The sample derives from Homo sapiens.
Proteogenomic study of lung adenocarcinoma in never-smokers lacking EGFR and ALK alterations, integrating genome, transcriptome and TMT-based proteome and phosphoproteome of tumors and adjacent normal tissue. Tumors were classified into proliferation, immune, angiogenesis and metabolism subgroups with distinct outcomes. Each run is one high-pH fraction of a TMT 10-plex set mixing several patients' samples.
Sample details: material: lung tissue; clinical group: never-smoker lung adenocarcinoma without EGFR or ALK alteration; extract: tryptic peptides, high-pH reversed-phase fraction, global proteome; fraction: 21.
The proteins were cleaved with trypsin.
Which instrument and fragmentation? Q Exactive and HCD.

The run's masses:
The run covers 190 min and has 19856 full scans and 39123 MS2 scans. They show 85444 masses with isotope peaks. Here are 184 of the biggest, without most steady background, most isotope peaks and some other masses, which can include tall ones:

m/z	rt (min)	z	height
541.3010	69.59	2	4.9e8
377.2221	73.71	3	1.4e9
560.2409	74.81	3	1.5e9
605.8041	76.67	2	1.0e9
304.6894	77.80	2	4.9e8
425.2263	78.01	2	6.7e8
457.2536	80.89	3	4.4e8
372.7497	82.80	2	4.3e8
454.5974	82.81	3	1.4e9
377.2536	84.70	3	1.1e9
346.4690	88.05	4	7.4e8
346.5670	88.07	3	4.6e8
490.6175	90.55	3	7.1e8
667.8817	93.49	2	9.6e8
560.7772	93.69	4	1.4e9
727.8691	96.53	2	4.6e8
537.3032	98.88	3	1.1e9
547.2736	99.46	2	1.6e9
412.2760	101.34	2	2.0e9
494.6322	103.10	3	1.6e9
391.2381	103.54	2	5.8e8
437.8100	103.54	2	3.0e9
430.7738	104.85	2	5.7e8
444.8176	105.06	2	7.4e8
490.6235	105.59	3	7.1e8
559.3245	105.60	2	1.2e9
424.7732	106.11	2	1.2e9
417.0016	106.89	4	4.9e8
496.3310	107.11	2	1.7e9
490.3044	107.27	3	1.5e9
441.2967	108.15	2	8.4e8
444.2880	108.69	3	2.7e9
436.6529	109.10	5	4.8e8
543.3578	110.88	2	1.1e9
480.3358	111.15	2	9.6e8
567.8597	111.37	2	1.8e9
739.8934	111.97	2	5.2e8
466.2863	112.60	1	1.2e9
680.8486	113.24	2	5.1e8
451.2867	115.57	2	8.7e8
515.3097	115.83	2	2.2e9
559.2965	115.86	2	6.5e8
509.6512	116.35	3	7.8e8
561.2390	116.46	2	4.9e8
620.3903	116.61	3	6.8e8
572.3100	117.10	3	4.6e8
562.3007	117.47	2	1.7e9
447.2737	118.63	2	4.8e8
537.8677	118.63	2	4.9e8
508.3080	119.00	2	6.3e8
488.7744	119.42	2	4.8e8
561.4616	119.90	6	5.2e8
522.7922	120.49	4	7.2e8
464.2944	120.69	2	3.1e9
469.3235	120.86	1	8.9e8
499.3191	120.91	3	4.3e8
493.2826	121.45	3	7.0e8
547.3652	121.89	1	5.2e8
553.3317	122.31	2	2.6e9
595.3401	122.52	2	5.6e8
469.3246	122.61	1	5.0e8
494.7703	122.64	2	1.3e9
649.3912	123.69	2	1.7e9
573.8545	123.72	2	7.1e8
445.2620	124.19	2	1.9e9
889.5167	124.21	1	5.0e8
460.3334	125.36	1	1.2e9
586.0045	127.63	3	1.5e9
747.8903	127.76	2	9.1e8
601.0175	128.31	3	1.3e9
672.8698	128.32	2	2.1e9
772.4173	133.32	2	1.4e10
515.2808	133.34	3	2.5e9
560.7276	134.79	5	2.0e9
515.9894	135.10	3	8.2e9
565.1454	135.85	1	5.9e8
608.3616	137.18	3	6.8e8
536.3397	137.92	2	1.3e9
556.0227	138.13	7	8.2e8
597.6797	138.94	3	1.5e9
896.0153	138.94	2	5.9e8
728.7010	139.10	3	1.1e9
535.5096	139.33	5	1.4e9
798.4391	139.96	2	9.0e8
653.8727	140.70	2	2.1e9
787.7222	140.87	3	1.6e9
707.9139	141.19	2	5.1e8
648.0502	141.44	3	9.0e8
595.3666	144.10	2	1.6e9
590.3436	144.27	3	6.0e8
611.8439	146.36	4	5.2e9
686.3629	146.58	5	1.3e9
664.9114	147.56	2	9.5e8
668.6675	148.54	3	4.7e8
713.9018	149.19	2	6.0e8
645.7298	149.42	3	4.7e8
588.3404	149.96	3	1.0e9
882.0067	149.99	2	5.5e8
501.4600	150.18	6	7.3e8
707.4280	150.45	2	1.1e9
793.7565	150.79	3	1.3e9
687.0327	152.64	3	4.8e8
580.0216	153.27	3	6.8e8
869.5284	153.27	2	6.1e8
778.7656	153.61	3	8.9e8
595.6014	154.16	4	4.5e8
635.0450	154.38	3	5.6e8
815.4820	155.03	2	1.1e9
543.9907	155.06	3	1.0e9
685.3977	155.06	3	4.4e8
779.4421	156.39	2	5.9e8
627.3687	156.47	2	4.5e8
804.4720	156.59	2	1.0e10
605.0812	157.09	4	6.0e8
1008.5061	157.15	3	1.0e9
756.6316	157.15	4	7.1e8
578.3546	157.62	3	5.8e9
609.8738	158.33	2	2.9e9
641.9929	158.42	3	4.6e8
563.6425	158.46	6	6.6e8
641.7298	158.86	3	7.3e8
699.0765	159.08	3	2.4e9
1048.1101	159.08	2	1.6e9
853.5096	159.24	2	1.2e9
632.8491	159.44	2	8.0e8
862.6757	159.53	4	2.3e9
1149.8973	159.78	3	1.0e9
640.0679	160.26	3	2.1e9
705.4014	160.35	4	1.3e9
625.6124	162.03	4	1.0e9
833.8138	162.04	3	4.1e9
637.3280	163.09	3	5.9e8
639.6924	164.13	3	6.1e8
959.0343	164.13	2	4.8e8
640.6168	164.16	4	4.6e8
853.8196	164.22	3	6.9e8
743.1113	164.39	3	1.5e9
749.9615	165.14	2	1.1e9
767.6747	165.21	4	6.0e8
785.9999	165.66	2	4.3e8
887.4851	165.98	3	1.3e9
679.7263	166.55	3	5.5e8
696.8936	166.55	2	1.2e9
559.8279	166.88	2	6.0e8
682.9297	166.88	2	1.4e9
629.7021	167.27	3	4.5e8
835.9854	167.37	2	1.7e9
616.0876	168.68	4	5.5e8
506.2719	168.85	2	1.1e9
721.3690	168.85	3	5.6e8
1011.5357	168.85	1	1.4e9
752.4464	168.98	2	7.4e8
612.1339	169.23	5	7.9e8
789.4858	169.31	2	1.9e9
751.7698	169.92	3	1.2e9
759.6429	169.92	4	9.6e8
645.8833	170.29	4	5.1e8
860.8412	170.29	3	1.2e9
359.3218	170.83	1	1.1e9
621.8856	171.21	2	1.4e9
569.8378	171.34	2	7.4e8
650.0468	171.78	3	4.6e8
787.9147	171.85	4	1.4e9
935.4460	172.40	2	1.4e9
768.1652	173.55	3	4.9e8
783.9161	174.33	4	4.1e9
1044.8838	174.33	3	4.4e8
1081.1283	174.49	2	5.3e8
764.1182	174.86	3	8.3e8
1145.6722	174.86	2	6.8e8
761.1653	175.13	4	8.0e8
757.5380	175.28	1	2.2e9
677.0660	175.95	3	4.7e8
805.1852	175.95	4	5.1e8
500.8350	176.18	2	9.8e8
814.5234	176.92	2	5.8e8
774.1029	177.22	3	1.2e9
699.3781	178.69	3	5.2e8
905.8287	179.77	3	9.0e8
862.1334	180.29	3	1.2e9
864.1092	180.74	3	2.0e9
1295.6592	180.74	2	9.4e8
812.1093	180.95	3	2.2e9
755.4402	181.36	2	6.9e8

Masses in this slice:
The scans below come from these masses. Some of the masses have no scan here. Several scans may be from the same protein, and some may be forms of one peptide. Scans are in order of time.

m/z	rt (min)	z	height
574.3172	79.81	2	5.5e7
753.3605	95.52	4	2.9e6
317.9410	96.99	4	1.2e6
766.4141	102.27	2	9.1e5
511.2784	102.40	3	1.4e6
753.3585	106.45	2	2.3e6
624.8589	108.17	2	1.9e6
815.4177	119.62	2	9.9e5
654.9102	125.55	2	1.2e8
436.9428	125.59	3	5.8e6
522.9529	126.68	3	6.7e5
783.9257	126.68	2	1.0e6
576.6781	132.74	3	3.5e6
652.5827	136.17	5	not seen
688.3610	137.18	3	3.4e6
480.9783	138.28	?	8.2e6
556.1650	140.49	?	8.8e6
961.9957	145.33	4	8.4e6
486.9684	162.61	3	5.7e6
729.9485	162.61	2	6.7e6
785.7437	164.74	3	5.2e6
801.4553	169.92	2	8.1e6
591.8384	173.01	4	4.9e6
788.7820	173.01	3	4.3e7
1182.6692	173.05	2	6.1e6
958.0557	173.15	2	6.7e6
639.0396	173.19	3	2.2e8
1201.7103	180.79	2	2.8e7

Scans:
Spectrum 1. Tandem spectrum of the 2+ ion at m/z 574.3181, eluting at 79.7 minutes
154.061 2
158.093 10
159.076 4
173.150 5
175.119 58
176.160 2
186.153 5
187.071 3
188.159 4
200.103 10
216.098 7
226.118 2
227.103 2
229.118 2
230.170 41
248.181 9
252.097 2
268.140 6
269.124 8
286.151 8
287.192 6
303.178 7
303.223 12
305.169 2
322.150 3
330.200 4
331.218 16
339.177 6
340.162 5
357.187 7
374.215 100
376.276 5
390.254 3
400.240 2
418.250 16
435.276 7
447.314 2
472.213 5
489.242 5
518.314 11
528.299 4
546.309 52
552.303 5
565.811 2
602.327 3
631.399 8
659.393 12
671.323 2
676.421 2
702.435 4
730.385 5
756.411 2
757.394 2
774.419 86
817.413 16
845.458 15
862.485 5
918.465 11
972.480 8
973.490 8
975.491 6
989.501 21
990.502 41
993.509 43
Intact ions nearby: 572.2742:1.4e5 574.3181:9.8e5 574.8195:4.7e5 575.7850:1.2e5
Marked peaks: 175.12 [y1 +R], 303.18 [y2 +Q], 374.22 [y3 +A], 489.24 [y4 +D], 602.33 [y5 +I], 730.39 [y6 +Q], 817.41 [y7 +S], 331.22 [b1 +(+229.16)-T], 418.25 [b2 +S], 546.31 [b3 +Q], 659.39 [b4 +I], 774.42 [b5 +D], 845.46 [b6 +A], 158.09 [y1-NH3], 286.15 [y2-NH3], 357.19 [y3-NH3], 472.21 [y4-NH3], 400.24 [b2-H2O], 528.30 [b3-H2O], 756.41 [b5-H2O], 757.39 [b5-NH3], 303.22 [a1], 390.25 [a2], 518.31 [a3], 631.40 [a4], 159.08 [int. DA-CO], 187.07 [int. DA], 200.10 [int. AQ], 216.10 [int. SQ], 229.12 [int. ID], 230.17 [cleaved tag]
Sequence: (+229.16)-TSQIDAQR (0.99)
Protein: THO complex subunit 4 (ALYREF, Q86V81)

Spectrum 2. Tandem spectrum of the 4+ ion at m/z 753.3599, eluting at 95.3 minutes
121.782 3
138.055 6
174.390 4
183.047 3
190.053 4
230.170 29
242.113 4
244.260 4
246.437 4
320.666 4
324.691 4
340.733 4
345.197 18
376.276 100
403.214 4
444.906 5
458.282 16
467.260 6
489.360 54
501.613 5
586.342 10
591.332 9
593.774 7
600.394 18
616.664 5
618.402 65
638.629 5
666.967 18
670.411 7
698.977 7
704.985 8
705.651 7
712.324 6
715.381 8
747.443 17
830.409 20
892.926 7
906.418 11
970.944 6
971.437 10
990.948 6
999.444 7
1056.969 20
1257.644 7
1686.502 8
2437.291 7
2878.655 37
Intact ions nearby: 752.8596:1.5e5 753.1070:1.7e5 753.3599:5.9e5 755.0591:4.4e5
Marked peaks: 376.28 [y1 +K(+229.16)], 489.36 [y2 +I], 618.40 [y3 +E], 747.44 [y4 +E], 345.20 [b1 +(+229.16)-D], 458.28 [b2 +I], 586.34 [b3 +Q], 715.38 [b4 +E], 830.41 [b5 +D], 600.39 [y3-H2O], 230.17 [cleaved tag]
Sequence: (+229.16)-DIQEDSGM(+15.99)EPRNEEEGNSEEIK(+229.16) selected as M+1 (0.75); alternatively (+229.16)-DIQEDSGMEP(+15.99)RNEEEGNSEEIK(+229.16) selected as M+1 (0.10)
Same sequence; the site is what is uncertain.
Protein: CAAX prenyl protease 1 homolog (ZMPSTE24, O75844)

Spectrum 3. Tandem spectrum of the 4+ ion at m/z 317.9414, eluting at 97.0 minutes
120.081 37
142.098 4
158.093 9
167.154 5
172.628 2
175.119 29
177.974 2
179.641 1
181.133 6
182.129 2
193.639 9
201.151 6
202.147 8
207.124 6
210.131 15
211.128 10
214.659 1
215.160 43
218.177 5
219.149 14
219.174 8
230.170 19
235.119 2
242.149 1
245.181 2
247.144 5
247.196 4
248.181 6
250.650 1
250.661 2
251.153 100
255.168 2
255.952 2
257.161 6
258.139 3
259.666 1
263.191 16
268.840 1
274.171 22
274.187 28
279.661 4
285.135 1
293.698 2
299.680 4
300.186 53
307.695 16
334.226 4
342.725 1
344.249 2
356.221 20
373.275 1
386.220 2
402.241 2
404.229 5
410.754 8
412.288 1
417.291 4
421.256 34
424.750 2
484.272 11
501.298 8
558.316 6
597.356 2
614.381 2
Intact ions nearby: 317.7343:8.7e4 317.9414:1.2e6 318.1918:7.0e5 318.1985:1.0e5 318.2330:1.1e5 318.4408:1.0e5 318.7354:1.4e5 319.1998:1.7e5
Marked peaks: 175.12 [y1 +R], 274.19 [y2 +V], 421.26 [y3 +F], 558.32 [y4 +H], 279.66 [y4(2+)], 193.64 [b1(2+) +(+229.16)-R], 501.30 [b2 +D], 251.15 [b2(2+)], 614.38 [b3 +L], 307.70 [b3(2+)], 356.22 [b4(2+) +P], 424.75 [b5(2+) +H], 158.09 [y1-NH3], 257.16 [y2-NH3], 404.23 [y3-NH3], 484.27 [b2-NH3], 242.15 [b2-H2O(2+)], 597.36 [b3-NH3], 207.12 [int. PH-CO], 219.15 [int. FV-CO], 235.12 [int. PH], 247.14 [int. FV], 285.14 [int. HF], 120.08 [imm(F)], 230.17 [cleaved tag]
Sequence: (+229.16)-RDLPHFVR (0.99)
Protein: Polyribonucleotide 5'-hydroxyl-kinase Clp1 (CLP1, Q92989)

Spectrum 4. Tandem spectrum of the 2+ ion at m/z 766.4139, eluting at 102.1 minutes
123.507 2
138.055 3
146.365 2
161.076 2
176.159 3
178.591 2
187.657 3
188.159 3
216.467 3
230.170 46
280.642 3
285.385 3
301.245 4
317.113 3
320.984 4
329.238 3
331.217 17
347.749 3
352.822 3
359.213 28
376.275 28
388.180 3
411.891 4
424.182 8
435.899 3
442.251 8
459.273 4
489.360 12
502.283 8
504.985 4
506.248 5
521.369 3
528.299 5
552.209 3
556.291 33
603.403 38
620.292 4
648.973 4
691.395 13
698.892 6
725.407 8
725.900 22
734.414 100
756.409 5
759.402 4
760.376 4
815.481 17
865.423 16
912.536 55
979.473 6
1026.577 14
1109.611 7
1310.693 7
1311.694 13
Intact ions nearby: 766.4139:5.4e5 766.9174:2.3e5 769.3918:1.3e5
Marked peaks: 376.28 [y1 +K(+229.16)], 489.36 [y2 +I], 603.40 [y3 +N], 815.48 [y5 +PD], 912.54 [y6 +P], 1026.58 [y7 +N], 359.21 [b1 +(+229.16)-E], 506.25 [b2 +M(+15.99)], 620.29 [b3 +N], 1109.61 [y8-CH4SO], 442.25 [b2-CH4SO], 556.29 [b3-CH4SO], 865.42 [b6-CH4SO], 979.47 [b7-CH4SO], 331.22 [a1], 734.41 [precursor-CH4SO(2+)], 424.18 [int. NPPD], 230.17 [cleaved tag]
Sequence: (+229.16)-EM(+15.99)NPPDNIK(+229.16) (0.99)
Protein: Interleukin-18 (IL18, Q14116)

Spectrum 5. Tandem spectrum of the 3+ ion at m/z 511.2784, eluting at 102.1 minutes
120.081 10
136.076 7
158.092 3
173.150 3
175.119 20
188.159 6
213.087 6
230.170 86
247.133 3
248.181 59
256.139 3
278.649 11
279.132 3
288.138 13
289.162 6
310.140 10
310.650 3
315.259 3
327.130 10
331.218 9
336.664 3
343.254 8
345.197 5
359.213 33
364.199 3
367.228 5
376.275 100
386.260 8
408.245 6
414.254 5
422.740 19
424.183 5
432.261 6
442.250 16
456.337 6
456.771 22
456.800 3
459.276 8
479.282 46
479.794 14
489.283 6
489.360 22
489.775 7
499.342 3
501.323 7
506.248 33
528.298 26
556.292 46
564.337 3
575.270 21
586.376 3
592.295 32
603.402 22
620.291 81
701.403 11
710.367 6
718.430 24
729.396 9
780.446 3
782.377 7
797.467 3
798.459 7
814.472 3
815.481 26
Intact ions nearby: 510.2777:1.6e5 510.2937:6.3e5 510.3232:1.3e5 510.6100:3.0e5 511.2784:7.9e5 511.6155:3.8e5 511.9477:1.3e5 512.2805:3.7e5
The same neutral mass as scan 4, in a different charge state and at about the same time. Recurring here: that scan's b1, b2, b3, y1, y2, y3 and y5.
Marked peaks: 376.28 [y1 +K(+229.16)], 489.36 [y2 +I], 603.40 [y3 +N], 718.43 [y4 +D], 815.48 [y5 +P], 408.25 [y5(2+)], 456.77 [y6(2+) +P], 359.21 [b1 +(+229.16)-E], 506.25 [b2 +M(+15.99)], 620.29 [b3 +N], 586.38 [y3-NH3], 701.40 [y4-NH3], 797.47 [y5-H2O], 798.46 [y5-NH3], 442.25 [b2-CH4SO], 556.29 [b3-CH4SO], 331.22 [a1], 592.30 [a3], 213.09 [int. PD], 310.14 [int. PPD], 327.13 [int. PDN], 424.18 [int. NPPD], 230.17 [cleaved tag]
Sequence: (+229.16)-EM(+15.99)NPPDNIK(+229.16) (0.99)
Protein: Interleukin-18 (IL18, Q14116)

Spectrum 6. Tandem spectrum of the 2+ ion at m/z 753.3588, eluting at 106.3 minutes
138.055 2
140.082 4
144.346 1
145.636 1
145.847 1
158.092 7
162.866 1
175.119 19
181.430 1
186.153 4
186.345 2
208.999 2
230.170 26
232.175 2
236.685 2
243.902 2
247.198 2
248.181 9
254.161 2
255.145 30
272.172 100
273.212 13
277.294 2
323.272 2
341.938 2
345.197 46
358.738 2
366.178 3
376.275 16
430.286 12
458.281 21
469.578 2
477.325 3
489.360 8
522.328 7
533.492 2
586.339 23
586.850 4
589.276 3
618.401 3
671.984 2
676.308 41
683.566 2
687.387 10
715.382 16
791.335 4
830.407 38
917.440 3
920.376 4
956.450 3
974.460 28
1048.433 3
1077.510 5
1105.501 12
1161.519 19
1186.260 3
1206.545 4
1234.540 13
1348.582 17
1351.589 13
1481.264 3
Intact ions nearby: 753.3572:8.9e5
Marked peaks: 175.12 [y1 +R], 272.17 [y2 +P], 589.28 [y5 +GME], 676.31 [y6 +S], 791.34 [y7 +D], 920.38 [y8 +E], 1048.43 [y9 +Q], 1161.52 [y10 +I], 345.20 [b1 +(+229.16)-D], 458.28 [b2 +I], 586.34 [b3 +Q], 715.38 [b4 +E], 830.41 [b5 +D], 917.44 [b6 +S], 974.46 [b7 +G], 1105.50 [b8 +M], 1234.54 [b9 +E], 158.09 [y1-NH3], 254.16 [y2-H2O], 255.15 [y2-NH3], 956.45 [b7-H2O], 430.29 [a2], 687.39 [a4], 1077.51 [a8], 1206.55 [a9], 230.17 [cleaved tag]
Sequence: (+229.16)-DIQEDSGMEPR (0.99)
Protein: CAAX prenyl protease 1 homolog (ZMPSTE24, O75844)

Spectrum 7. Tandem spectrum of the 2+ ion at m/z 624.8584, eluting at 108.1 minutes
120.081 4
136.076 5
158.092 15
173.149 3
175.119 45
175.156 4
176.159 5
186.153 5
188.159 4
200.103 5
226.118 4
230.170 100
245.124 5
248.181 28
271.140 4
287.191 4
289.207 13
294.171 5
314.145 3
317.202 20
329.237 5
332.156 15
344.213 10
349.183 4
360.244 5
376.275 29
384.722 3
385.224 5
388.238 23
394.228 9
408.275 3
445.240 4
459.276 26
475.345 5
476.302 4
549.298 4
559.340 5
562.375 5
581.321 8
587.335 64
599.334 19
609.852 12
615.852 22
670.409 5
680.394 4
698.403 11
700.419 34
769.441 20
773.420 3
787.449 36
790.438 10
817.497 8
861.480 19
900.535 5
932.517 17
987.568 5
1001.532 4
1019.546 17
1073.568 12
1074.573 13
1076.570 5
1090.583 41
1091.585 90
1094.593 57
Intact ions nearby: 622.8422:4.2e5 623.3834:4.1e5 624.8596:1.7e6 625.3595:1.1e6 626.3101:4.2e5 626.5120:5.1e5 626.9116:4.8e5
Marked peaks: 175.12 [y1 +R], 349.18 [y3 +SS], 549.30 [y5 +SL], 790.44 [y7 +QL], 861.48 [y8 +A], 932.52 [y9 +A], 317.20 [b1 +(+229.16)-S], 388.24 [b2 +A], 459.28 [b3 +A], 587.34 [b4 +Q], 700.42 [b5 +L], 787.45 [b6 +S], 900.54 [b7 +L], 987.57 [b8 +S], 158.09 [y1-NH3], 245.12 [y2-NH3], 332.16 [y3-NH3], 445.24 [y4-NH3], 773.42 [y7-NH3], 769.44 [b6-H2O], 289.21 [a1], 360.24 [a2], 559.34 [a4], 615.85 [precursor-H2O(2+)], 200.10 [int. AQ], 271.14 [int. AAQ], 230.17 [cleaved tag]
Sequence: (+229.16)-SAAQLSLSSR (0.99)
Protein: Prostaglandin E synthase 2 (PTGES2, Q9H7Z7)

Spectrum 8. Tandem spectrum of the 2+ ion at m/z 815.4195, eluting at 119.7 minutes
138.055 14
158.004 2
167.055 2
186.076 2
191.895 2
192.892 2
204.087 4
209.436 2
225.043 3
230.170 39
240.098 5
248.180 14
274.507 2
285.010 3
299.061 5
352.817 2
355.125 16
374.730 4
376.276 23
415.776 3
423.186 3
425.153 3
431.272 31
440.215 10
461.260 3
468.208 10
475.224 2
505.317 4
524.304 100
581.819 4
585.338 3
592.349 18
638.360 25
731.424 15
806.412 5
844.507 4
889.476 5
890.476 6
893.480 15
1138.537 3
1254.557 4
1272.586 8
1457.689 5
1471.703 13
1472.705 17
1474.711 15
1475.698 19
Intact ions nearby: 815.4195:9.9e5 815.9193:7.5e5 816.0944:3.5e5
Marked peaks: nothing assigned
Sequence: no confident match

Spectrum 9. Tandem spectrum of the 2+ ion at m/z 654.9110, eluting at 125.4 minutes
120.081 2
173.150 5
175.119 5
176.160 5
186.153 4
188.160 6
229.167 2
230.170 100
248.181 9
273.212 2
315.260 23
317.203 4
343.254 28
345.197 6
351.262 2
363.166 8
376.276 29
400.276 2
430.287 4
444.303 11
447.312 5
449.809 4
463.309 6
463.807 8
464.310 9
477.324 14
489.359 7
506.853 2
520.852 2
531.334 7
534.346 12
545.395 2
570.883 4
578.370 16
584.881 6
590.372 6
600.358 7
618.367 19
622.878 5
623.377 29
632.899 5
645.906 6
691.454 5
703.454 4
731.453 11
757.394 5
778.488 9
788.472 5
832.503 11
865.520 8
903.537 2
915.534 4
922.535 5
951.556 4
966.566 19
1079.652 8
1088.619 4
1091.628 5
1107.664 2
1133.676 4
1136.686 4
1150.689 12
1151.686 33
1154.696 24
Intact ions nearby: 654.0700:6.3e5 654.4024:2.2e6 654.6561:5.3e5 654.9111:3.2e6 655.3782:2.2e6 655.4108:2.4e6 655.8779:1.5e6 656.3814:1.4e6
Marked peaks: 376.28 [y1 +K(+229.16)], 477.32 [y2 +T], 578.37 [y3 +T], 691.45 [y4 +L], 778.49 [y5 +S], 865.52 [y6 +S], 966.57 [y7 +T], 343.25 [b1 +(+229.16)-L], 444.30 [b2 +T], 531.33 [b3 +S], 618.37 [b4 +S], 731.45 [b5 +L], 832.50 [b6 +T], 600.36 [b4-H2O], 915.53 [b7-H2O], 315.26 [a1], 590.37 [a4], 703.45 [a5], 645.91 [precursor-H2O(2+)], 230.17 [cleaved tag]
Sequence: (+229.16)-LTSSLTTK(+229.16) (0.90); alternatively (+229.16)-LTSSITTK(+229.16) (0.05)
The sequence fits with Ile and with Leu.
Protein: Cytochrome b-c1 complex subunit 2, mitochondrial (UQCRC2, P22695) (or a close relative)

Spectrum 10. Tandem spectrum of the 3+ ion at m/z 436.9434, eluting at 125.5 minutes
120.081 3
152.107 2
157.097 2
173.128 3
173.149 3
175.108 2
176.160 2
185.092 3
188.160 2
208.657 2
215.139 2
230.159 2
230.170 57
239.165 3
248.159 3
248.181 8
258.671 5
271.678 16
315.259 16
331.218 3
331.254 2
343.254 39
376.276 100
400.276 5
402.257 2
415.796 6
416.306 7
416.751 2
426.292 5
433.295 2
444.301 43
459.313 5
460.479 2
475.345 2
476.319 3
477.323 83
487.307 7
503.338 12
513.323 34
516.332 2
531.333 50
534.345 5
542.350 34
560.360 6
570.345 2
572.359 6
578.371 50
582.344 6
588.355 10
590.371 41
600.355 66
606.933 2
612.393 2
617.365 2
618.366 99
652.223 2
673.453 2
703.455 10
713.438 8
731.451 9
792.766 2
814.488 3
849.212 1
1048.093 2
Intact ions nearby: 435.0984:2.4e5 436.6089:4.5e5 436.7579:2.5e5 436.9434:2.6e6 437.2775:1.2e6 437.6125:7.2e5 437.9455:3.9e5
Same neutral mass as scan 9, at another charge and at about the same time. The peaks in common include that scan's b1, b2, b3, b4, b5, y1, y2 and y3.
Marked peaks: 376.28 [y1 +K(+229.16)], 477.32 [y2 +T], 239.17 [y2(2+)], 578.37 [y3 +T], 343.25 [b1 +(+229.16)-L], 444.30 [b2 +T], 531.33 [b3 +S], 618.37 [b4 +S], 731.45 [b5 +L], 459.31 [y2-H2O], 230.16 [y2-H2O(2+)], 560.36 [y3-H2O], 426.29 [b2-H2O], 513.32 [b3-H2O], 600.36 [b4-H2O], 713.44 [b5-H2O], 814.49 [b6-H2O], 315.26 [a1], 416.31 [a2], 503.34 [a3], 590.37 [a4], 703.46 [a5], 215.14 [int. LT], 230.17 [cleaved tag]
Sequence: (+229.16)-LTSSLTTK(+229.16) (0.90); alternatively (+229.16)-LTSSITTK(+229.16) (0.05)
The sequence fits with Ile and with Leu.
Protein: Cytochrome b-c1 complex subunit 2, mitochondrial (UQCRC2, P22695) (or a close relative)

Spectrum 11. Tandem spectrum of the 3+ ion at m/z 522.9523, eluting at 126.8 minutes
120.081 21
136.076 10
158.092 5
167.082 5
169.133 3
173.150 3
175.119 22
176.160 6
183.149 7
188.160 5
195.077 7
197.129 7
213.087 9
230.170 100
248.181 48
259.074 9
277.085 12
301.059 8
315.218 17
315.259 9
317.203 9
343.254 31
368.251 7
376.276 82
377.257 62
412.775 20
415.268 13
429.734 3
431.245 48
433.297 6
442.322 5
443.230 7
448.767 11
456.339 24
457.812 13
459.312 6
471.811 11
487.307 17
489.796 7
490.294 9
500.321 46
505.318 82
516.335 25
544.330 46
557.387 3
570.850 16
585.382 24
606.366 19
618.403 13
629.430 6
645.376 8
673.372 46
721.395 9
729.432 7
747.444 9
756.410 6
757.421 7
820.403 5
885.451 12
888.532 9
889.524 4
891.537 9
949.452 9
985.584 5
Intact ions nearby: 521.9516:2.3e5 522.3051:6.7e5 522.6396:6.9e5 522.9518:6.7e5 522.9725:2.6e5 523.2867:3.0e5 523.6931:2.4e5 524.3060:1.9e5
Marked peaks: 376.28 [y1 +K(+229.16)], 505.32 [y2 +E], 618.40 [y3 +I], 747.44 [y4 +E], 317.20 [b1 +(+229.16)-S], 431.25 [b2 +N], 544.33 [b3 +L], 673.37 [b4 +E], 820.40 [b5 +M(+15.99)], 949.45 [b6 +E], 487.31 [y2-H2O], 729.43 [y4-H2O], 756.41 [b5-CH4SO], 885.45 [b6-CH4SO], 516.34 [a3], 645.38 [a4], 230.17 [cleaved tag]
Sequence: (+229.16)-SNLEM(+15.99)EIEK(+229.16) (0.99)
Protein: CD2-associated protein (CD2AP, Q9Y5K6)

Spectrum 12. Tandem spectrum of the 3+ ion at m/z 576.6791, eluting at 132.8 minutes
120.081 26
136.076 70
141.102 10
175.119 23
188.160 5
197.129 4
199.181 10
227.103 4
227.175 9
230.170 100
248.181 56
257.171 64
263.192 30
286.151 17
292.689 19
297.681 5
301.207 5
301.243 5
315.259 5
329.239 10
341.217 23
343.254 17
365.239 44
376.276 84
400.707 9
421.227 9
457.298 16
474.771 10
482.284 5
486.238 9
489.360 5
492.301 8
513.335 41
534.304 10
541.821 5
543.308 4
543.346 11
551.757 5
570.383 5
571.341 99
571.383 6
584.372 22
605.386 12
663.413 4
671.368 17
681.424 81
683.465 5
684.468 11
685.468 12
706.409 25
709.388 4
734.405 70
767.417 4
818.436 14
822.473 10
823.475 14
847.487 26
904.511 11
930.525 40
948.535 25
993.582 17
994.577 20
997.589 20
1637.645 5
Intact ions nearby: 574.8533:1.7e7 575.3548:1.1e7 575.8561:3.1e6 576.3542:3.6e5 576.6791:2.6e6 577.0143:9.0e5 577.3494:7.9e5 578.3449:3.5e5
Marked peaks: 376.28 [y1 +K(+229.16)], 513.34 [y2 +H], 257.17 [y2(2+)], 584.37 [y3 +A], 292.69 [y3(2+)], 681.42 [y4 +P], 341.22 [y4(2+)], 343.25 [b1 +(+229.16)-I], 457.30 [b2 +N], 571.34 [b3 +N], 734.41 [b4 +Y], 847.49 [b5 +L], 948.54 [b6 +T], 663.41 [y4-H2O], 930.53 [b6-H2O], 315.26 [a1], 543.35 [a3], 706.41 [a4], 197.13 [int. VP], 136.08 [imm(Y)], 230.17 [cleaved tag]
Sequence: (+229.16)-INNYLTVPAHK(+229.16) (0.99)
Protein: Sodium/hydrogen exchanger 1 (SLC9A1, P19634)

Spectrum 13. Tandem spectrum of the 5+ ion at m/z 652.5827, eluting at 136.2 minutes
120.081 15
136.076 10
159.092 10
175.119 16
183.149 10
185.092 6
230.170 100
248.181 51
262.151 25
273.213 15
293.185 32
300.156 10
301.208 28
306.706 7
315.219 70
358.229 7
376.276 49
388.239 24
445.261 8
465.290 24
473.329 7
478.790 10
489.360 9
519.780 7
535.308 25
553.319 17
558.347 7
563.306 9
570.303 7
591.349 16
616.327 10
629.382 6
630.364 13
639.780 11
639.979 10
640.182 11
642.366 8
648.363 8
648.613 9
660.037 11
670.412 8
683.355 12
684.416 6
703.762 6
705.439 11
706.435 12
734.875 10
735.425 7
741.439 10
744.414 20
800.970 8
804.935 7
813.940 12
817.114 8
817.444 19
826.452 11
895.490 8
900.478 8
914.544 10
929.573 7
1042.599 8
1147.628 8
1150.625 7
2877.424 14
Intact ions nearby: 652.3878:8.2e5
Marked peaks: 376.28 [y1 +K(+229.16)], 929.57 [y6], 465.29 [y6(2+)], 591.35 [y13(3+)], 358.23 [b1 +(+229.16)-Q], 445.26 [b2 +S], 558.35 [b3 +L], 629.38 [b4 +A], 744.41 [b5 +D], 800.97 [b11(2+)], 735.43 [b10-H2O(2+)], 639.78 [precursor-CH4SO(5+)], 230.17 [cleaved tag], 639.98 [precursor-CH4SO(5+) M+1], 640.18 [precursor-CH4SO(5+) M+2]
Sequence: (+229.16)-QSLADTTK(+229.16)PSLINIM(+15.99)IEPQATRK(+229.16) (0.90)
Protein: 2-hydroxyacyl-CoA lyase 1 (HACL1, Q9UJ83)

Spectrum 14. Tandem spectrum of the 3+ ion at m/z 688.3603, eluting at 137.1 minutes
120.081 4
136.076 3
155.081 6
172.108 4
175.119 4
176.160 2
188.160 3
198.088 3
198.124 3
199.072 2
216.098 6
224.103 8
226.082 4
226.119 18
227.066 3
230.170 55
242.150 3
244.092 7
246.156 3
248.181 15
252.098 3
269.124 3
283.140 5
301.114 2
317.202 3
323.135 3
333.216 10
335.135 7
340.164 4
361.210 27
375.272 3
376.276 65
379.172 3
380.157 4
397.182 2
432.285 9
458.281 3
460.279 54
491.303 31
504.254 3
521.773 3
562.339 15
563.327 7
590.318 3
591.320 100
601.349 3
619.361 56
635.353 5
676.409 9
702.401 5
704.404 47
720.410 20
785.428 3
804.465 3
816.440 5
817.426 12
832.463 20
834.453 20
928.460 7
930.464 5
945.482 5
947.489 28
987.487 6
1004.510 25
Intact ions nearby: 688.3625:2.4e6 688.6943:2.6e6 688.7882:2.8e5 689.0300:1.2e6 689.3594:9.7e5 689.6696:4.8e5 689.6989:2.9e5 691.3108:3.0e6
Marked peaks: nothing assigned
Sequence: no confident match

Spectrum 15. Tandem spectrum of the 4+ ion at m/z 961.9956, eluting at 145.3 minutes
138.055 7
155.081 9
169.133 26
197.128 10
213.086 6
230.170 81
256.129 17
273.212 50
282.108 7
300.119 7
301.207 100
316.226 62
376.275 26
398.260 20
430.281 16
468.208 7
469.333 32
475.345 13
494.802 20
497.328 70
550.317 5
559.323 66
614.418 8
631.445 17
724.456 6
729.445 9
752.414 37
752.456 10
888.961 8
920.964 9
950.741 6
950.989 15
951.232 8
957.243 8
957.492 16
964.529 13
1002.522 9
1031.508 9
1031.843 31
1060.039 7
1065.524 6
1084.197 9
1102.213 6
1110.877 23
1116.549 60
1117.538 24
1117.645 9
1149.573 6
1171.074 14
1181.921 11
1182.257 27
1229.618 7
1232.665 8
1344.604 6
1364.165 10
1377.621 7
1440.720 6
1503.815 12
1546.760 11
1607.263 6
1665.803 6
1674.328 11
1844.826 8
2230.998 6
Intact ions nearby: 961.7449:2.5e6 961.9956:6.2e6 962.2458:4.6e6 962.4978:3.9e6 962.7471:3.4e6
Marked peaks: 376.28 [y1 +K(+229.16)], 475.35 [y2 +V], 631.45 [y3 +R], 316.23 [y3(2+)], 430.28 [y5(2+) +LD], 494.80 [y6(2+) +E], 1117.65 [y7 +E], 559.32 [y7(2+)], 1232.67 [y8 +D], 1503.82 [y11 +ASL], 752.41 [y11(2+)], 888.96 [y14(2+) +GTD], 1002.52 [y16(2+) +VQ], 1060.04 [y17(2+) +D], 1440.72 [y25(2+)], 1546.76 [y27(2+) +PD], 1031.51 [y27(3+)], 1084.20 [y29(3+) +GT], 1674.33 [y30(2+) +P], 1116.55 [y30(3+)], 1149.57 [y31(3+) +V], 1181.92 [y32(3+) +P], 301.21 [b1 +(+229.16)-A], 398.26 [b2 +P], 497.33 [b3 +V], 752.46 [b6 +PGT], 964.53 [b8 +PD], 920.96 [b17(2+)], 1171.07 [b22(2+)], 1364.17 [b26(2+)], 1607.26 [b30(2+)], 614.42 [y3-NH3], 729.45 [y4-NH3], 550.32 [y7-H2O(2+)], 1665.80 [y30-NH3(2+)], 273.21 [a1], 469.33 [a3], 724.46 [a6], 957.24 [precursor-H2O(4+)], 957.49 [precursor-NH3(4+)], 155.08 [int. PG], 169.13 [int. PV-CO], 197.13 [int. PV], 213.09 [int. PD], 256.13 [int. PGT], 282.11 [int. PDS-H2O], 300.12 [int. PDS], 468.21 [int. PGTPD], 230.17 [cleaved tag], 1031.84 [y27(3+) M+1], 1182.26 [y32(3+) M+1]
Sequence: (+229.16)-APVPGTPDSLSSGSSRDVQGTDASLDEELDRVK(+229.16) selected as M+1 (0.99)
Protein: Stomatin-like protein 2, mitochondrial (STOML2, Q9UJZ1)

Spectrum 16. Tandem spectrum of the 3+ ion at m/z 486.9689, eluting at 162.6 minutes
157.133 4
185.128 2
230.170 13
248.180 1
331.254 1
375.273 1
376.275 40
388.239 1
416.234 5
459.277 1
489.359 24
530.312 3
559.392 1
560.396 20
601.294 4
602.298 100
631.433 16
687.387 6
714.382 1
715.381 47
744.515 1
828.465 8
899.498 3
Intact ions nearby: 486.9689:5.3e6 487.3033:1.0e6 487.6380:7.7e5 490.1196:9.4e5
Marked peaks: 376.28 [y1 +K(+229.16)], 489.36 [y2 +L], 560.40 [y3 +A], 631.43 [y4 +A], 744.52 [y5 +L], 416.23 [b2 +(+229.16)-GE], 602.30 [b4 +AD], 715.38 [b5 +I], 828.47 [b6 +L], 899.50 [b7 +A], 388.24 [a2], 459.28 [a3], 687.39 [a5], 157.13 [int. LA-CO], 185.13 [int. LA], 230.17 [cleaved tag]
Sequence: (+229.16)-GEADILAALK(+229.16) (0.99)
Protein: Tripartite motif-containing protein 26 (TRIM26, Q12899)

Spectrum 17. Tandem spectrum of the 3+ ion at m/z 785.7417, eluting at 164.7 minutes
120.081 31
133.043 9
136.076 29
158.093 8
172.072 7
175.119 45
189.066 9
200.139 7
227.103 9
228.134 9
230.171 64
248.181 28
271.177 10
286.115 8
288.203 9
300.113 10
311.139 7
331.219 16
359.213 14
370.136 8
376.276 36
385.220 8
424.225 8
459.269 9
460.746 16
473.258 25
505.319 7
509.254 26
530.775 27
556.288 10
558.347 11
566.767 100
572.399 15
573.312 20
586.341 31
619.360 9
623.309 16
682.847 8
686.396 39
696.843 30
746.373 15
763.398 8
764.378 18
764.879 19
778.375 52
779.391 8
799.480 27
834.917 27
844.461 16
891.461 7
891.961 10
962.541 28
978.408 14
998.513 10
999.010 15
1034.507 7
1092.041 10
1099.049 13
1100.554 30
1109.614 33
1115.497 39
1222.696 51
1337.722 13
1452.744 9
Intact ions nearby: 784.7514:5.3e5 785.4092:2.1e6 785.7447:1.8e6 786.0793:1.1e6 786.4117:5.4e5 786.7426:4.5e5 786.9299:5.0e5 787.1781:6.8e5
Marked peaks: 175.12 [y1 +R], 288.20 [y2 +I], 459.27 [y4 +GN], 573.31 [y5 +N], 686.40 [y6 +L], 799.48 [y7 +I], 962.54 [y8 +Y], 1109.61 [y9 +F], 1222.70 [y10 +I], 1337.72 [y11 +D], 1452.74 [y12 +D], 998.51 [y17(2+)], 359.21 [b1 +(+229.16)-E], 473.26 [b3 +GG], 586.34 [b4 +L], 746.37 [b5 +C(+57.02)], 509.25 [b7(2+) +RD], 566.77 [b8(2+) +D], 623.31 [b9(2+) +I], 696.84 [b10(2+) +F], 778.38 [b11(2+) +Y], 834.92 [b12(2+) +I], 891.46 [b13(2+) +L], 158.09 [y1-NH3], 271.18 [y2-NH3], 385.22 [y3-NH3], 556.29 [y5-NH3], 1115.50 [b8-NH3], 331.22 [a1], 558.35 [a4], 172.07 [int. NG], 200.14 [int. LN-CO], 228.13 [int. LN], 286.12 [int. NGN], 311.14 [int. FY], 424.23 [int. IFY], 120.08 [imm(F)], 133.04 [imm(C(cam))], 136.08 [imm(Y)], 230.17 [cleaved tag], 891.96 [b13(2+) M+1], 999.01 [y17(2+) M+1]
Sequence: (+229.16)-EGGLC(+57.02)RDDIFYILNGNIR selected as M+1 (0.99)
Protein: Interferon-induced protein 44 (IFI44, Q8TCB0)

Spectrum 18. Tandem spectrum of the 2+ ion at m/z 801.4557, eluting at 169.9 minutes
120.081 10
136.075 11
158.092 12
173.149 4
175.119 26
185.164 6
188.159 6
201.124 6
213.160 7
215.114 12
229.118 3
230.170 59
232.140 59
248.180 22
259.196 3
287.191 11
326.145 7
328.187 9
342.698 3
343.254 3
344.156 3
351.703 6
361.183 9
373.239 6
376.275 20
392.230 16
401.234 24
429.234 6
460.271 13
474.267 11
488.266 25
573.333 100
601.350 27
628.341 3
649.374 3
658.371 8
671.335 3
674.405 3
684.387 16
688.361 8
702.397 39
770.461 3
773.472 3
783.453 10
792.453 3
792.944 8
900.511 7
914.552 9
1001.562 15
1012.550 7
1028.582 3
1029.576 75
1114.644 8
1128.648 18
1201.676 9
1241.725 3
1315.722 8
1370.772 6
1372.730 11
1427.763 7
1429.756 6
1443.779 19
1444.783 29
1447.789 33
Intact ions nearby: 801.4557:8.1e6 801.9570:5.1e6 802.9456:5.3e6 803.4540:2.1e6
Marked peaks: 175.12 [y1 +R], 232.14 [y2 +G], 361.18 [y3 +E], 474.27 [y4 +L], 573.33 [y5 +V], 688.36 [y6 +D], 900.51 [y8 +VL], 1001.56 [y9 +T], 1114.64 [y10 +L], 1201.68 [y11 +S], 1315.72 [y12 +N], 287.19 [b1 +(+229.16)-G], 401.23 [b2 +N], 488.27 [b3 +S], 601.35 [b4 +L], 702.40 [b5 +T], 914.55 [b7 +VL], 1029.58 [b8 +D], 1128.65 [b9 +V], 1241.73 [b10 +L], 1370.77 [b11 +E], 158.09 [y1-NH3], 215.11 [y2-NH3], 344.16 [y3-NH3], 671.34 [y6-NH3], 684.39 [b5-H2O], 783.45 [b6-H2O], 1012.55 [b8-NH3], 259.20 [a1], 373.24 [a2], 460.27 [a3], 674.41 [a5], 792.45 [precursor-H2O(2+)], 792.94 [precursor-NH3(2+)], 185.16 [int. VL-CO], 201.12 [int. SL], 213.16 [int. VL], 229.12 [int. LD], 328.19 [int. VLD], 429.23 [int. TVLD], 230.17 [cleaved tag]
Sequence: (+229.16)-GNSLTVLDVLEGR (0.99)
Protein: von Willebrand factor A domain-containing protein 8 (VWA8, A3KMH1)

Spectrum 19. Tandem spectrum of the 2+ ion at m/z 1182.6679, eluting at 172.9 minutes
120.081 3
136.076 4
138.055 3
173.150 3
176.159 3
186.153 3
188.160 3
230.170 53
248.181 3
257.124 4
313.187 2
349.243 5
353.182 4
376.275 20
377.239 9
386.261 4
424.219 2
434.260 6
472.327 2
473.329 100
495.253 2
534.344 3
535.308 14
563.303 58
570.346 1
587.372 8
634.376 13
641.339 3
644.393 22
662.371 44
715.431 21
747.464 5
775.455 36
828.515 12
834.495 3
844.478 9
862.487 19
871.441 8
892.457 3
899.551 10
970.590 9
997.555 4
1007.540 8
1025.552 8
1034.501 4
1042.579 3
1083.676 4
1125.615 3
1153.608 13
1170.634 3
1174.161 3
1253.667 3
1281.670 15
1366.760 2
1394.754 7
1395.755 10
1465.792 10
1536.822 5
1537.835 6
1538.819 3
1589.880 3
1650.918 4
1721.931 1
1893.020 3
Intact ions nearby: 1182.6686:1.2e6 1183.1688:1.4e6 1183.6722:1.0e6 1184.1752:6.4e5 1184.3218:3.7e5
Marked peaks: 376.28 [y1 +K(+229.16)], 473.33 [y2 +P], 587.37 [y3 +N], 644.39 [y4 +G], 715.43 [y5 +A], 828.52 [y6 +L], 899.55 [y7 +A], 970.59 [y8 +A], 1083.68 [y9 +L], 1589.88 [y13], 377.24 [b1 +(+229.16)-F], 434.26 [b2 +G], 563.30 [b3 +E], 662.37 [b4 +V], 775.46 [b5 +I], 862.49 [b6 +S], 1025.55 [b7 +Y], 1153.61 [b8 +Q], 1281.67 [b9 +Q], 1394.75 [b10 +L], 1465.79 [b11 +A], 1536.82 [b12 +A], 570.35 [y3-NH3], 844.48 [b6-H2O], 1007.54 [b7-H2O], 349.24 [a1], 535.31 [a3], 634.38 [a4], 747.46 [a5], 834.50 [a6], 997.56 [a7], 1125.62 [a8], 1253.67 [a9], 1366.76 [a10], 1174.16 [precursor-NH3(2+)], 257.12 [int. QQ], 313.19 [int. QLA], 120.08 [imm(F)], 136.08 [imm(Y)], 230.17 [cleaved tag], 1395.76 [b10 M+1], 1537.84 [b12 M+1]
Sequence: (+229.16)-FGEVISYQQLAALAGNPK(+229.16) (0.99)
Protein: Methylated-DNA--protein-cysteine methyltransferase (MGMT, P16455)

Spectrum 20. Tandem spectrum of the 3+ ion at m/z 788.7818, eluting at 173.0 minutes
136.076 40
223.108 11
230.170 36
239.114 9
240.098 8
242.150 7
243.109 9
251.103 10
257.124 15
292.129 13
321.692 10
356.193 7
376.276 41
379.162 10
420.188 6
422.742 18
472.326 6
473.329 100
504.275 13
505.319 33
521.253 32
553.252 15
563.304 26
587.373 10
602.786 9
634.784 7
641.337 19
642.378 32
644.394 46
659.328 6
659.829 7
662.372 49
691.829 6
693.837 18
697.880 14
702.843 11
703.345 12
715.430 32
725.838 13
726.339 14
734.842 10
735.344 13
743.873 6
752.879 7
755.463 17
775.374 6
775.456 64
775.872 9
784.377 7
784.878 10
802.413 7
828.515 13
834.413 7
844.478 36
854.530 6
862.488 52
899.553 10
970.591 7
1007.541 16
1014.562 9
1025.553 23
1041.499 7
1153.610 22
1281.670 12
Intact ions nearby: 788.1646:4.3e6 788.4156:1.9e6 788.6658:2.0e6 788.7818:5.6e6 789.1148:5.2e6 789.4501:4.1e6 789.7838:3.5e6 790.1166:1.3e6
The same neutral mass as scan 19, at another charge and at about the same time. Recurring here: that scan's y1, y2, y3, y4, y5, y6, y7 and y8.
Marked peaks: 376.28 [y1 +K(+229.16)], 473.33 [y2 +P], 587.37 [y3 +N], 644.39 [y4 +G], 715.43 [y5 +A], 828.52 [y6 +L], 899.55 [y7 +A], 970.59 [y8 +A], 563.30 [b3 +(+229.16)-FGE], 662.37 [b4 +V], 775.46 [b5 +I], 862.49 [b6 +S], 1025.55 [b7 +Y], 1153.61 [b8 +Q], 1281.67 [b9 +Q], 844.48 [b6-H2O], 1007.54 [b7-H2O], 223.11 [int. SY-CO], 242.15 [int. QL], 243.11 [int. AGN], 251.10 [int. SY], 257.12 [int. QQ], 292.13 [int. YQ], 356.19 [int. LAGN], 379.16 [int. SYQ], 420.19 [int. YQQ], 136.08 [imm(Y)], 230.17 [cleaved tag]
Sequence: (+229.16)-FGEVISYQQLAALAGNPK(+229.16) (0.99)
Protein: Methylated-DNA--protein-cysteine methyltransferase (MGMT, P16455)

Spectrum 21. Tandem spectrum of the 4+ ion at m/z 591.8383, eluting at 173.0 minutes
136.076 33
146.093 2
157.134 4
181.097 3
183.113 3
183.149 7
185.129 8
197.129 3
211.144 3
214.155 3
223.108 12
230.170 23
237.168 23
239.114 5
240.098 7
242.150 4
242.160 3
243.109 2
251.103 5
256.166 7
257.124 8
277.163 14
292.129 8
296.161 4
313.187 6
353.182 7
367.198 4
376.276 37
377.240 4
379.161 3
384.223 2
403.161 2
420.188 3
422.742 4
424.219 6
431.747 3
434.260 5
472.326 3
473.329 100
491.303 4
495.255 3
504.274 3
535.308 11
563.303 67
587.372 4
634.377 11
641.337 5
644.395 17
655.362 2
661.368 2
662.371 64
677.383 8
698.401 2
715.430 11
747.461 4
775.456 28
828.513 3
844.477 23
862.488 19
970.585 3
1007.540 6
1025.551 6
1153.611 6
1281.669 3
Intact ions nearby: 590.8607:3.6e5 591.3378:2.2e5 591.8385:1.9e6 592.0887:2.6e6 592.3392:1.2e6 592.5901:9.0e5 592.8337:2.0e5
The same neutral mass as scan 20, at another charge and at about the same time. The peaks in common include scan 20's b9, y1, y2, y3, y4, y5, y6 and y8.
Marked peaks: 376.28 [y1 +K(+229.16)], 473.33 [y2 +P], 237.17 [y2(2+)], 587.37 [y3 +N], 644.40 [y4 +G], 715.43 [y5 +A], 828.51 [y6 +L], 970.59 [y8 +AA], 377.24 [b1 +(+229.16)-F], 434.26 [b2 +G], 563.30 [b3 +E], 662.37 [b4 +V], 775.46 [b5 +I], 862.49 [b6 +S], 1025.55 [b7 +Y], 1153.61 [b8 +Q], 1281.67 [b9 +Q], 698.40 [y5-NH3], 844.48 [b6-H2O], 1007.54 [b7-H2O], 535.31 [a3], 634.38 [a4], 747.46 [a5], 157.13 [int. LA-CO], 185.13 [int. LA], 214.16 [int. QL-CO], 223.11 [int. SY-CO], 242.15 [int. QL], 243.11 [int. AGN], 251.10 [int. SY], 256.17 [int. LAA], 257.12 [int. QQ], 292.13 [int. YQ], 313.19 [int. QLA], 379.16 [int. SYQ], 384.22 [int. QLAA], 420.19 [int. YQQ], 136.08 [imm(Y)], 230.17 [cleaved tag]
Sequence: (+229.16)-FGEVISYQQLAALAGNPK(+229.16) (0.99)
Protein: Methylated-DNA--protein-cysteine methyltransferase (MGMT, P16455)

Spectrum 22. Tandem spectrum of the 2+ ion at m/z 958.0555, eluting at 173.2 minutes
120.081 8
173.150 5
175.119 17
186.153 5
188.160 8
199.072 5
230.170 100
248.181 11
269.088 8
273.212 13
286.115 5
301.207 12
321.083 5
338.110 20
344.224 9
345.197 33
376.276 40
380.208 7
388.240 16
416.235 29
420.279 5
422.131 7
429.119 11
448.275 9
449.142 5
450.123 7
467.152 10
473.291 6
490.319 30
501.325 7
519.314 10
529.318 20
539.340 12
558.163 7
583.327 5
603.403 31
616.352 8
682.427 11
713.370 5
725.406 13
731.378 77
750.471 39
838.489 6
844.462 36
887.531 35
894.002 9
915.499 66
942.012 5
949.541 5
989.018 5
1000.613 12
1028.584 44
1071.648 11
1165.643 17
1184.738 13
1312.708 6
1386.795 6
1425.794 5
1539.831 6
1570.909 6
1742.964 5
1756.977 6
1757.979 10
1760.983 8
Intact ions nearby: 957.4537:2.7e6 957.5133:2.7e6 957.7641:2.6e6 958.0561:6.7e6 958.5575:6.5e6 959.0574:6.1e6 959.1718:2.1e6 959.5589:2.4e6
Marked peaks: 376.28 [y1 +K(+229.16)], 490.32 [y2 +N], 603.40 [y3 +L], 750.47 [y4 +F], 887.53 [y5 +H], 1000.61 [y6 +L], 1071.65 [y7 +A], 1184.74 [y8 +L], 1386.80 [y10 +SD], 1570.91 [y12 +AL], 345.20 [b1 +(+229.16)-D], 416.24 [b2 +A], 529.32 [b3 +L], 616.35 [b4 +S], 731.38 [b5 +D], 844.46 [b6 +L], 915.50 [b7 +A], 1028.58 [b8 +L], 1165.64 [b9 +H], 583.33 [b9(2+)], 1312.71 [b10 +F], 1425.79 [b11 +L], 1539.83 [b12 +N], 473.29 [y2-NH3], 713.37 [b5-H2O], 388.24 [a2], 501.33 [a3], 949.54 [precursor-NH3(2+)], 120.08 [imm(F)], 230.17 [cleaved tag]
Sequence: (+229.16)-DALSDLALHFLNK(+229.16) (0.99)
Protein: T-complex protein 1 subunit delta (CCT4, P50991)

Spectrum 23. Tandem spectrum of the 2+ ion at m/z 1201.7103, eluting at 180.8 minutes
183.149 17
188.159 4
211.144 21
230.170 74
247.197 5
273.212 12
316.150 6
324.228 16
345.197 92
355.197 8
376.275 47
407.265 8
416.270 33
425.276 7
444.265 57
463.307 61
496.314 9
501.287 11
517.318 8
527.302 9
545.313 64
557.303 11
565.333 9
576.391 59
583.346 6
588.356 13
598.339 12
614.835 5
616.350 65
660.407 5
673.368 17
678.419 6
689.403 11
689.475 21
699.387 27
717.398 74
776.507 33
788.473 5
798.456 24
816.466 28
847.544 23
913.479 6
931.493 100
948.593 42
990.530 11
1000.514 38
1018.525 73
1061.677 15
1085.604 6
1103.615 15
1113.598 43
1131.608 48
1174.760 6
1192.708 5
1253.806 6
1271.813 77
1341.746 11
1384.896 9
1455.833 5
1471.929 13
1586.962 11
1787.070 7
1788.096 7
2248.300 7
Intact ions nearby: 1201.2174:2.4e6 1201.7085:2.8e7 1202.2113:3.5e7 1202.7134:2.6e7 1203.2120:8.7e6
Marked peaks: 376.28 [y1 +K(+229.16)], 463.31 [y2 +S], 576.39 [y3 +L], 689.48 [y4 +I], 776.51 [y5 +S], 847.54 [y6 +A], 948.59 [y7 +T], 1061.68 [y8 +I], 1174.76 [y9 +L], 1271.81 [y10 +P], 1384.90 [y11 +L], 1471.93 [y12 +S], 1586.96 [y13 +D], 1787.07 [y15 +TV], 345.20 [b1 +(+229.16)-D], 444.27 [b2 +V], 545.31 [b3 +T], 616.35 [b4 +A], 717.40 [b5 +T], 816.47 [b6 +V], 931.49 [b7 +D], 1018.53 [b8 +S], 1131.61 [b9 +L], 1341.75 [b11 +PL], 1253.81 [y10-H2O], 527.30 [b3-H2O], 598.34 [b4-H2O], 699.39 [b5-H2O], 798.46 [b6-H2O], 913.48 [b7-H2O], 1000.51 [b8-H2O], 1113.60 [b9-H2O], 416.27 [a2], 517.32 [a3], 588.36 [a4], 689.40 [a5], 788.47 [a6], 990.53 [a8], 1103.62 [a9], 1192.71 [precursor-H2O(2+)], 183.15 [int. LP-CO], 211.14 [int. LP], 316.15 [int. TVD], 324.23 [int. LPL], 425.28 [int. PLIT], 496.31 [int. PLITA], 583.35 [int. PLITAS], 230.17 [cleaved tag]
Sequence: (+229.16)-DVTATVDSLPLITASILSK(+229.16) (0.99)
Protein: Thymidine phosphorylase (TYMP, P19971)

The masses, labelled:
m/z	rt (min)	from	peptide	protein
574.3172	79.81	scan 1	(+229.16)-TSQIDAQR	ALYREF
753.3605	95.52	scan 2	(+229.16)-DIQEDSGM(+15.99)EPRNEEEGNSEEIK(+229.16) selected as M+1 (site uncertain)	ZMPSTE24
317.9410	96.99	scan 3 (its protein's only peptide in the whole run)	(+229.16)-RDLPHFVR	CLP1 (rests on one peptide)
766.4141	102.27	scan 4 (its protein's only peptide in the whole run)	(+229.16)-EM(+15.99)NPPDNIK(+229.16)	IL18 (rests on one peptide)
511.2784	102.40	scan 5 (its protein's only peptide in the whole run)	(+229.16)-EM(+15.99)NPPDNIK(+229.16)	IL18 (rests on one peptide)
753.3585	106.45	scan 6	(+229.16)-DIQEDSGMEPR	ZMPSTE24
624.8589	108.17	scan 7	(+229.16)-SAAQLSLSSR	PTGES2
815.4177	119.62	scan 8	no label	-
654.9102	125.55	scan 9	(+229.16)-LTSSLTTK(+229.16)	UQCRC2 (or a close relative)
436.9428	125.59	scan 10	(+229.16)-LTSSLTTK(+229.16)	UQCRC2 (or a close relative)
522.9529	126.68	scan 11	(+229.16)-SNLEM(+15.99)EIEK(+229.16)	CD2AP
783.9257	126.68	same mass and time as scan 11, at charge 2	(+229.16)-SNLEM(+15.99)EIEK(+229.16)	CD2AP
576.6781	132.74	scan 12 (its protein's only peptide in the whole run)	(+229.16)-INNYLTVPAHK(+229.16)	SLC9A1 (rests on one peptide)
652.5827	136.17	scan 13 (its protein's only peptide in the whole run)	(+229.16)-QSLADTTK(+229.16)PSLINIM(+15.99)IEPQATRK(+229.16)	HACL1 (rests on one peptide)
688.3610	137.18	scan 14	no label	-
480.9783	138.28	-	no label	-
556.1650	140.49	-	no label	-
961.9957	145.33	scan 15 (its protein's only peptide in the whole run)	(+229.16)-APVPGTPDSLSSGSSRDVQGTDASLDEELDRVK(+229.16) selected as M+1	STOML2 (rests on one peptide)
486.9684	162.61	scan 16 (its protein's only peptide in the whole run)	(+229.16)-GEADILAALK(+229.16)	TRIM26 (rests on one peptide)
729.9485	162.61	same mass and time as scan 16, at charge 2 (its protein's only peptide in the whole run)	(+229.16)-GEADILAALK(+229.16)	TRIM26 (rests on one peptide)
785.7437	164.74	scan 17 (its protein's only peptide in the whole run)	(+229.16)-EGGLC(+57.02)RDDIFYILNGNIR selected as M+1	IFI44 (rests on one peptide)
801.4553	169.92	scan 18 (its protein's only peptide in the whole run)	(+229.16)-GNSLTVLDVLEGR	VWA8 (rests on one peptide)
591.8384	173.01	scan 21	(+229.16)-FGEVISYQQLAALAGNPK(+229.16)	MGMT
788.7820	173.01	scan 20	(+229.16)-FGEVISYQQLAALAGNPK(+229.16)	MGMT
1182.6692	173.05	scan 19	(+229.16)-FGEVISYQQLAALAGNPK(+229.16)	MGMT
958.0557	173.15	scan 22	(+229.16)-DALSDLALHFLNK(+229.16)	CCT4
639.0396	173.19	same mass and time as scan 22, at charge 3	(+229.16)-DALSDLALHFLNK(+229.16)	CCT4
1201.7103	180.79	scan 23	(+229.16)-DVTATVDSLPLITASILSK(+229.16)	TYMP

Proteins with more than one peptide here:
- Scans 2 and 6: 2 peptides of CAAX prenyl protease 1 homolog (ZMPSTE24, O75844). These scans cover residues 293-314 of its 475 residues.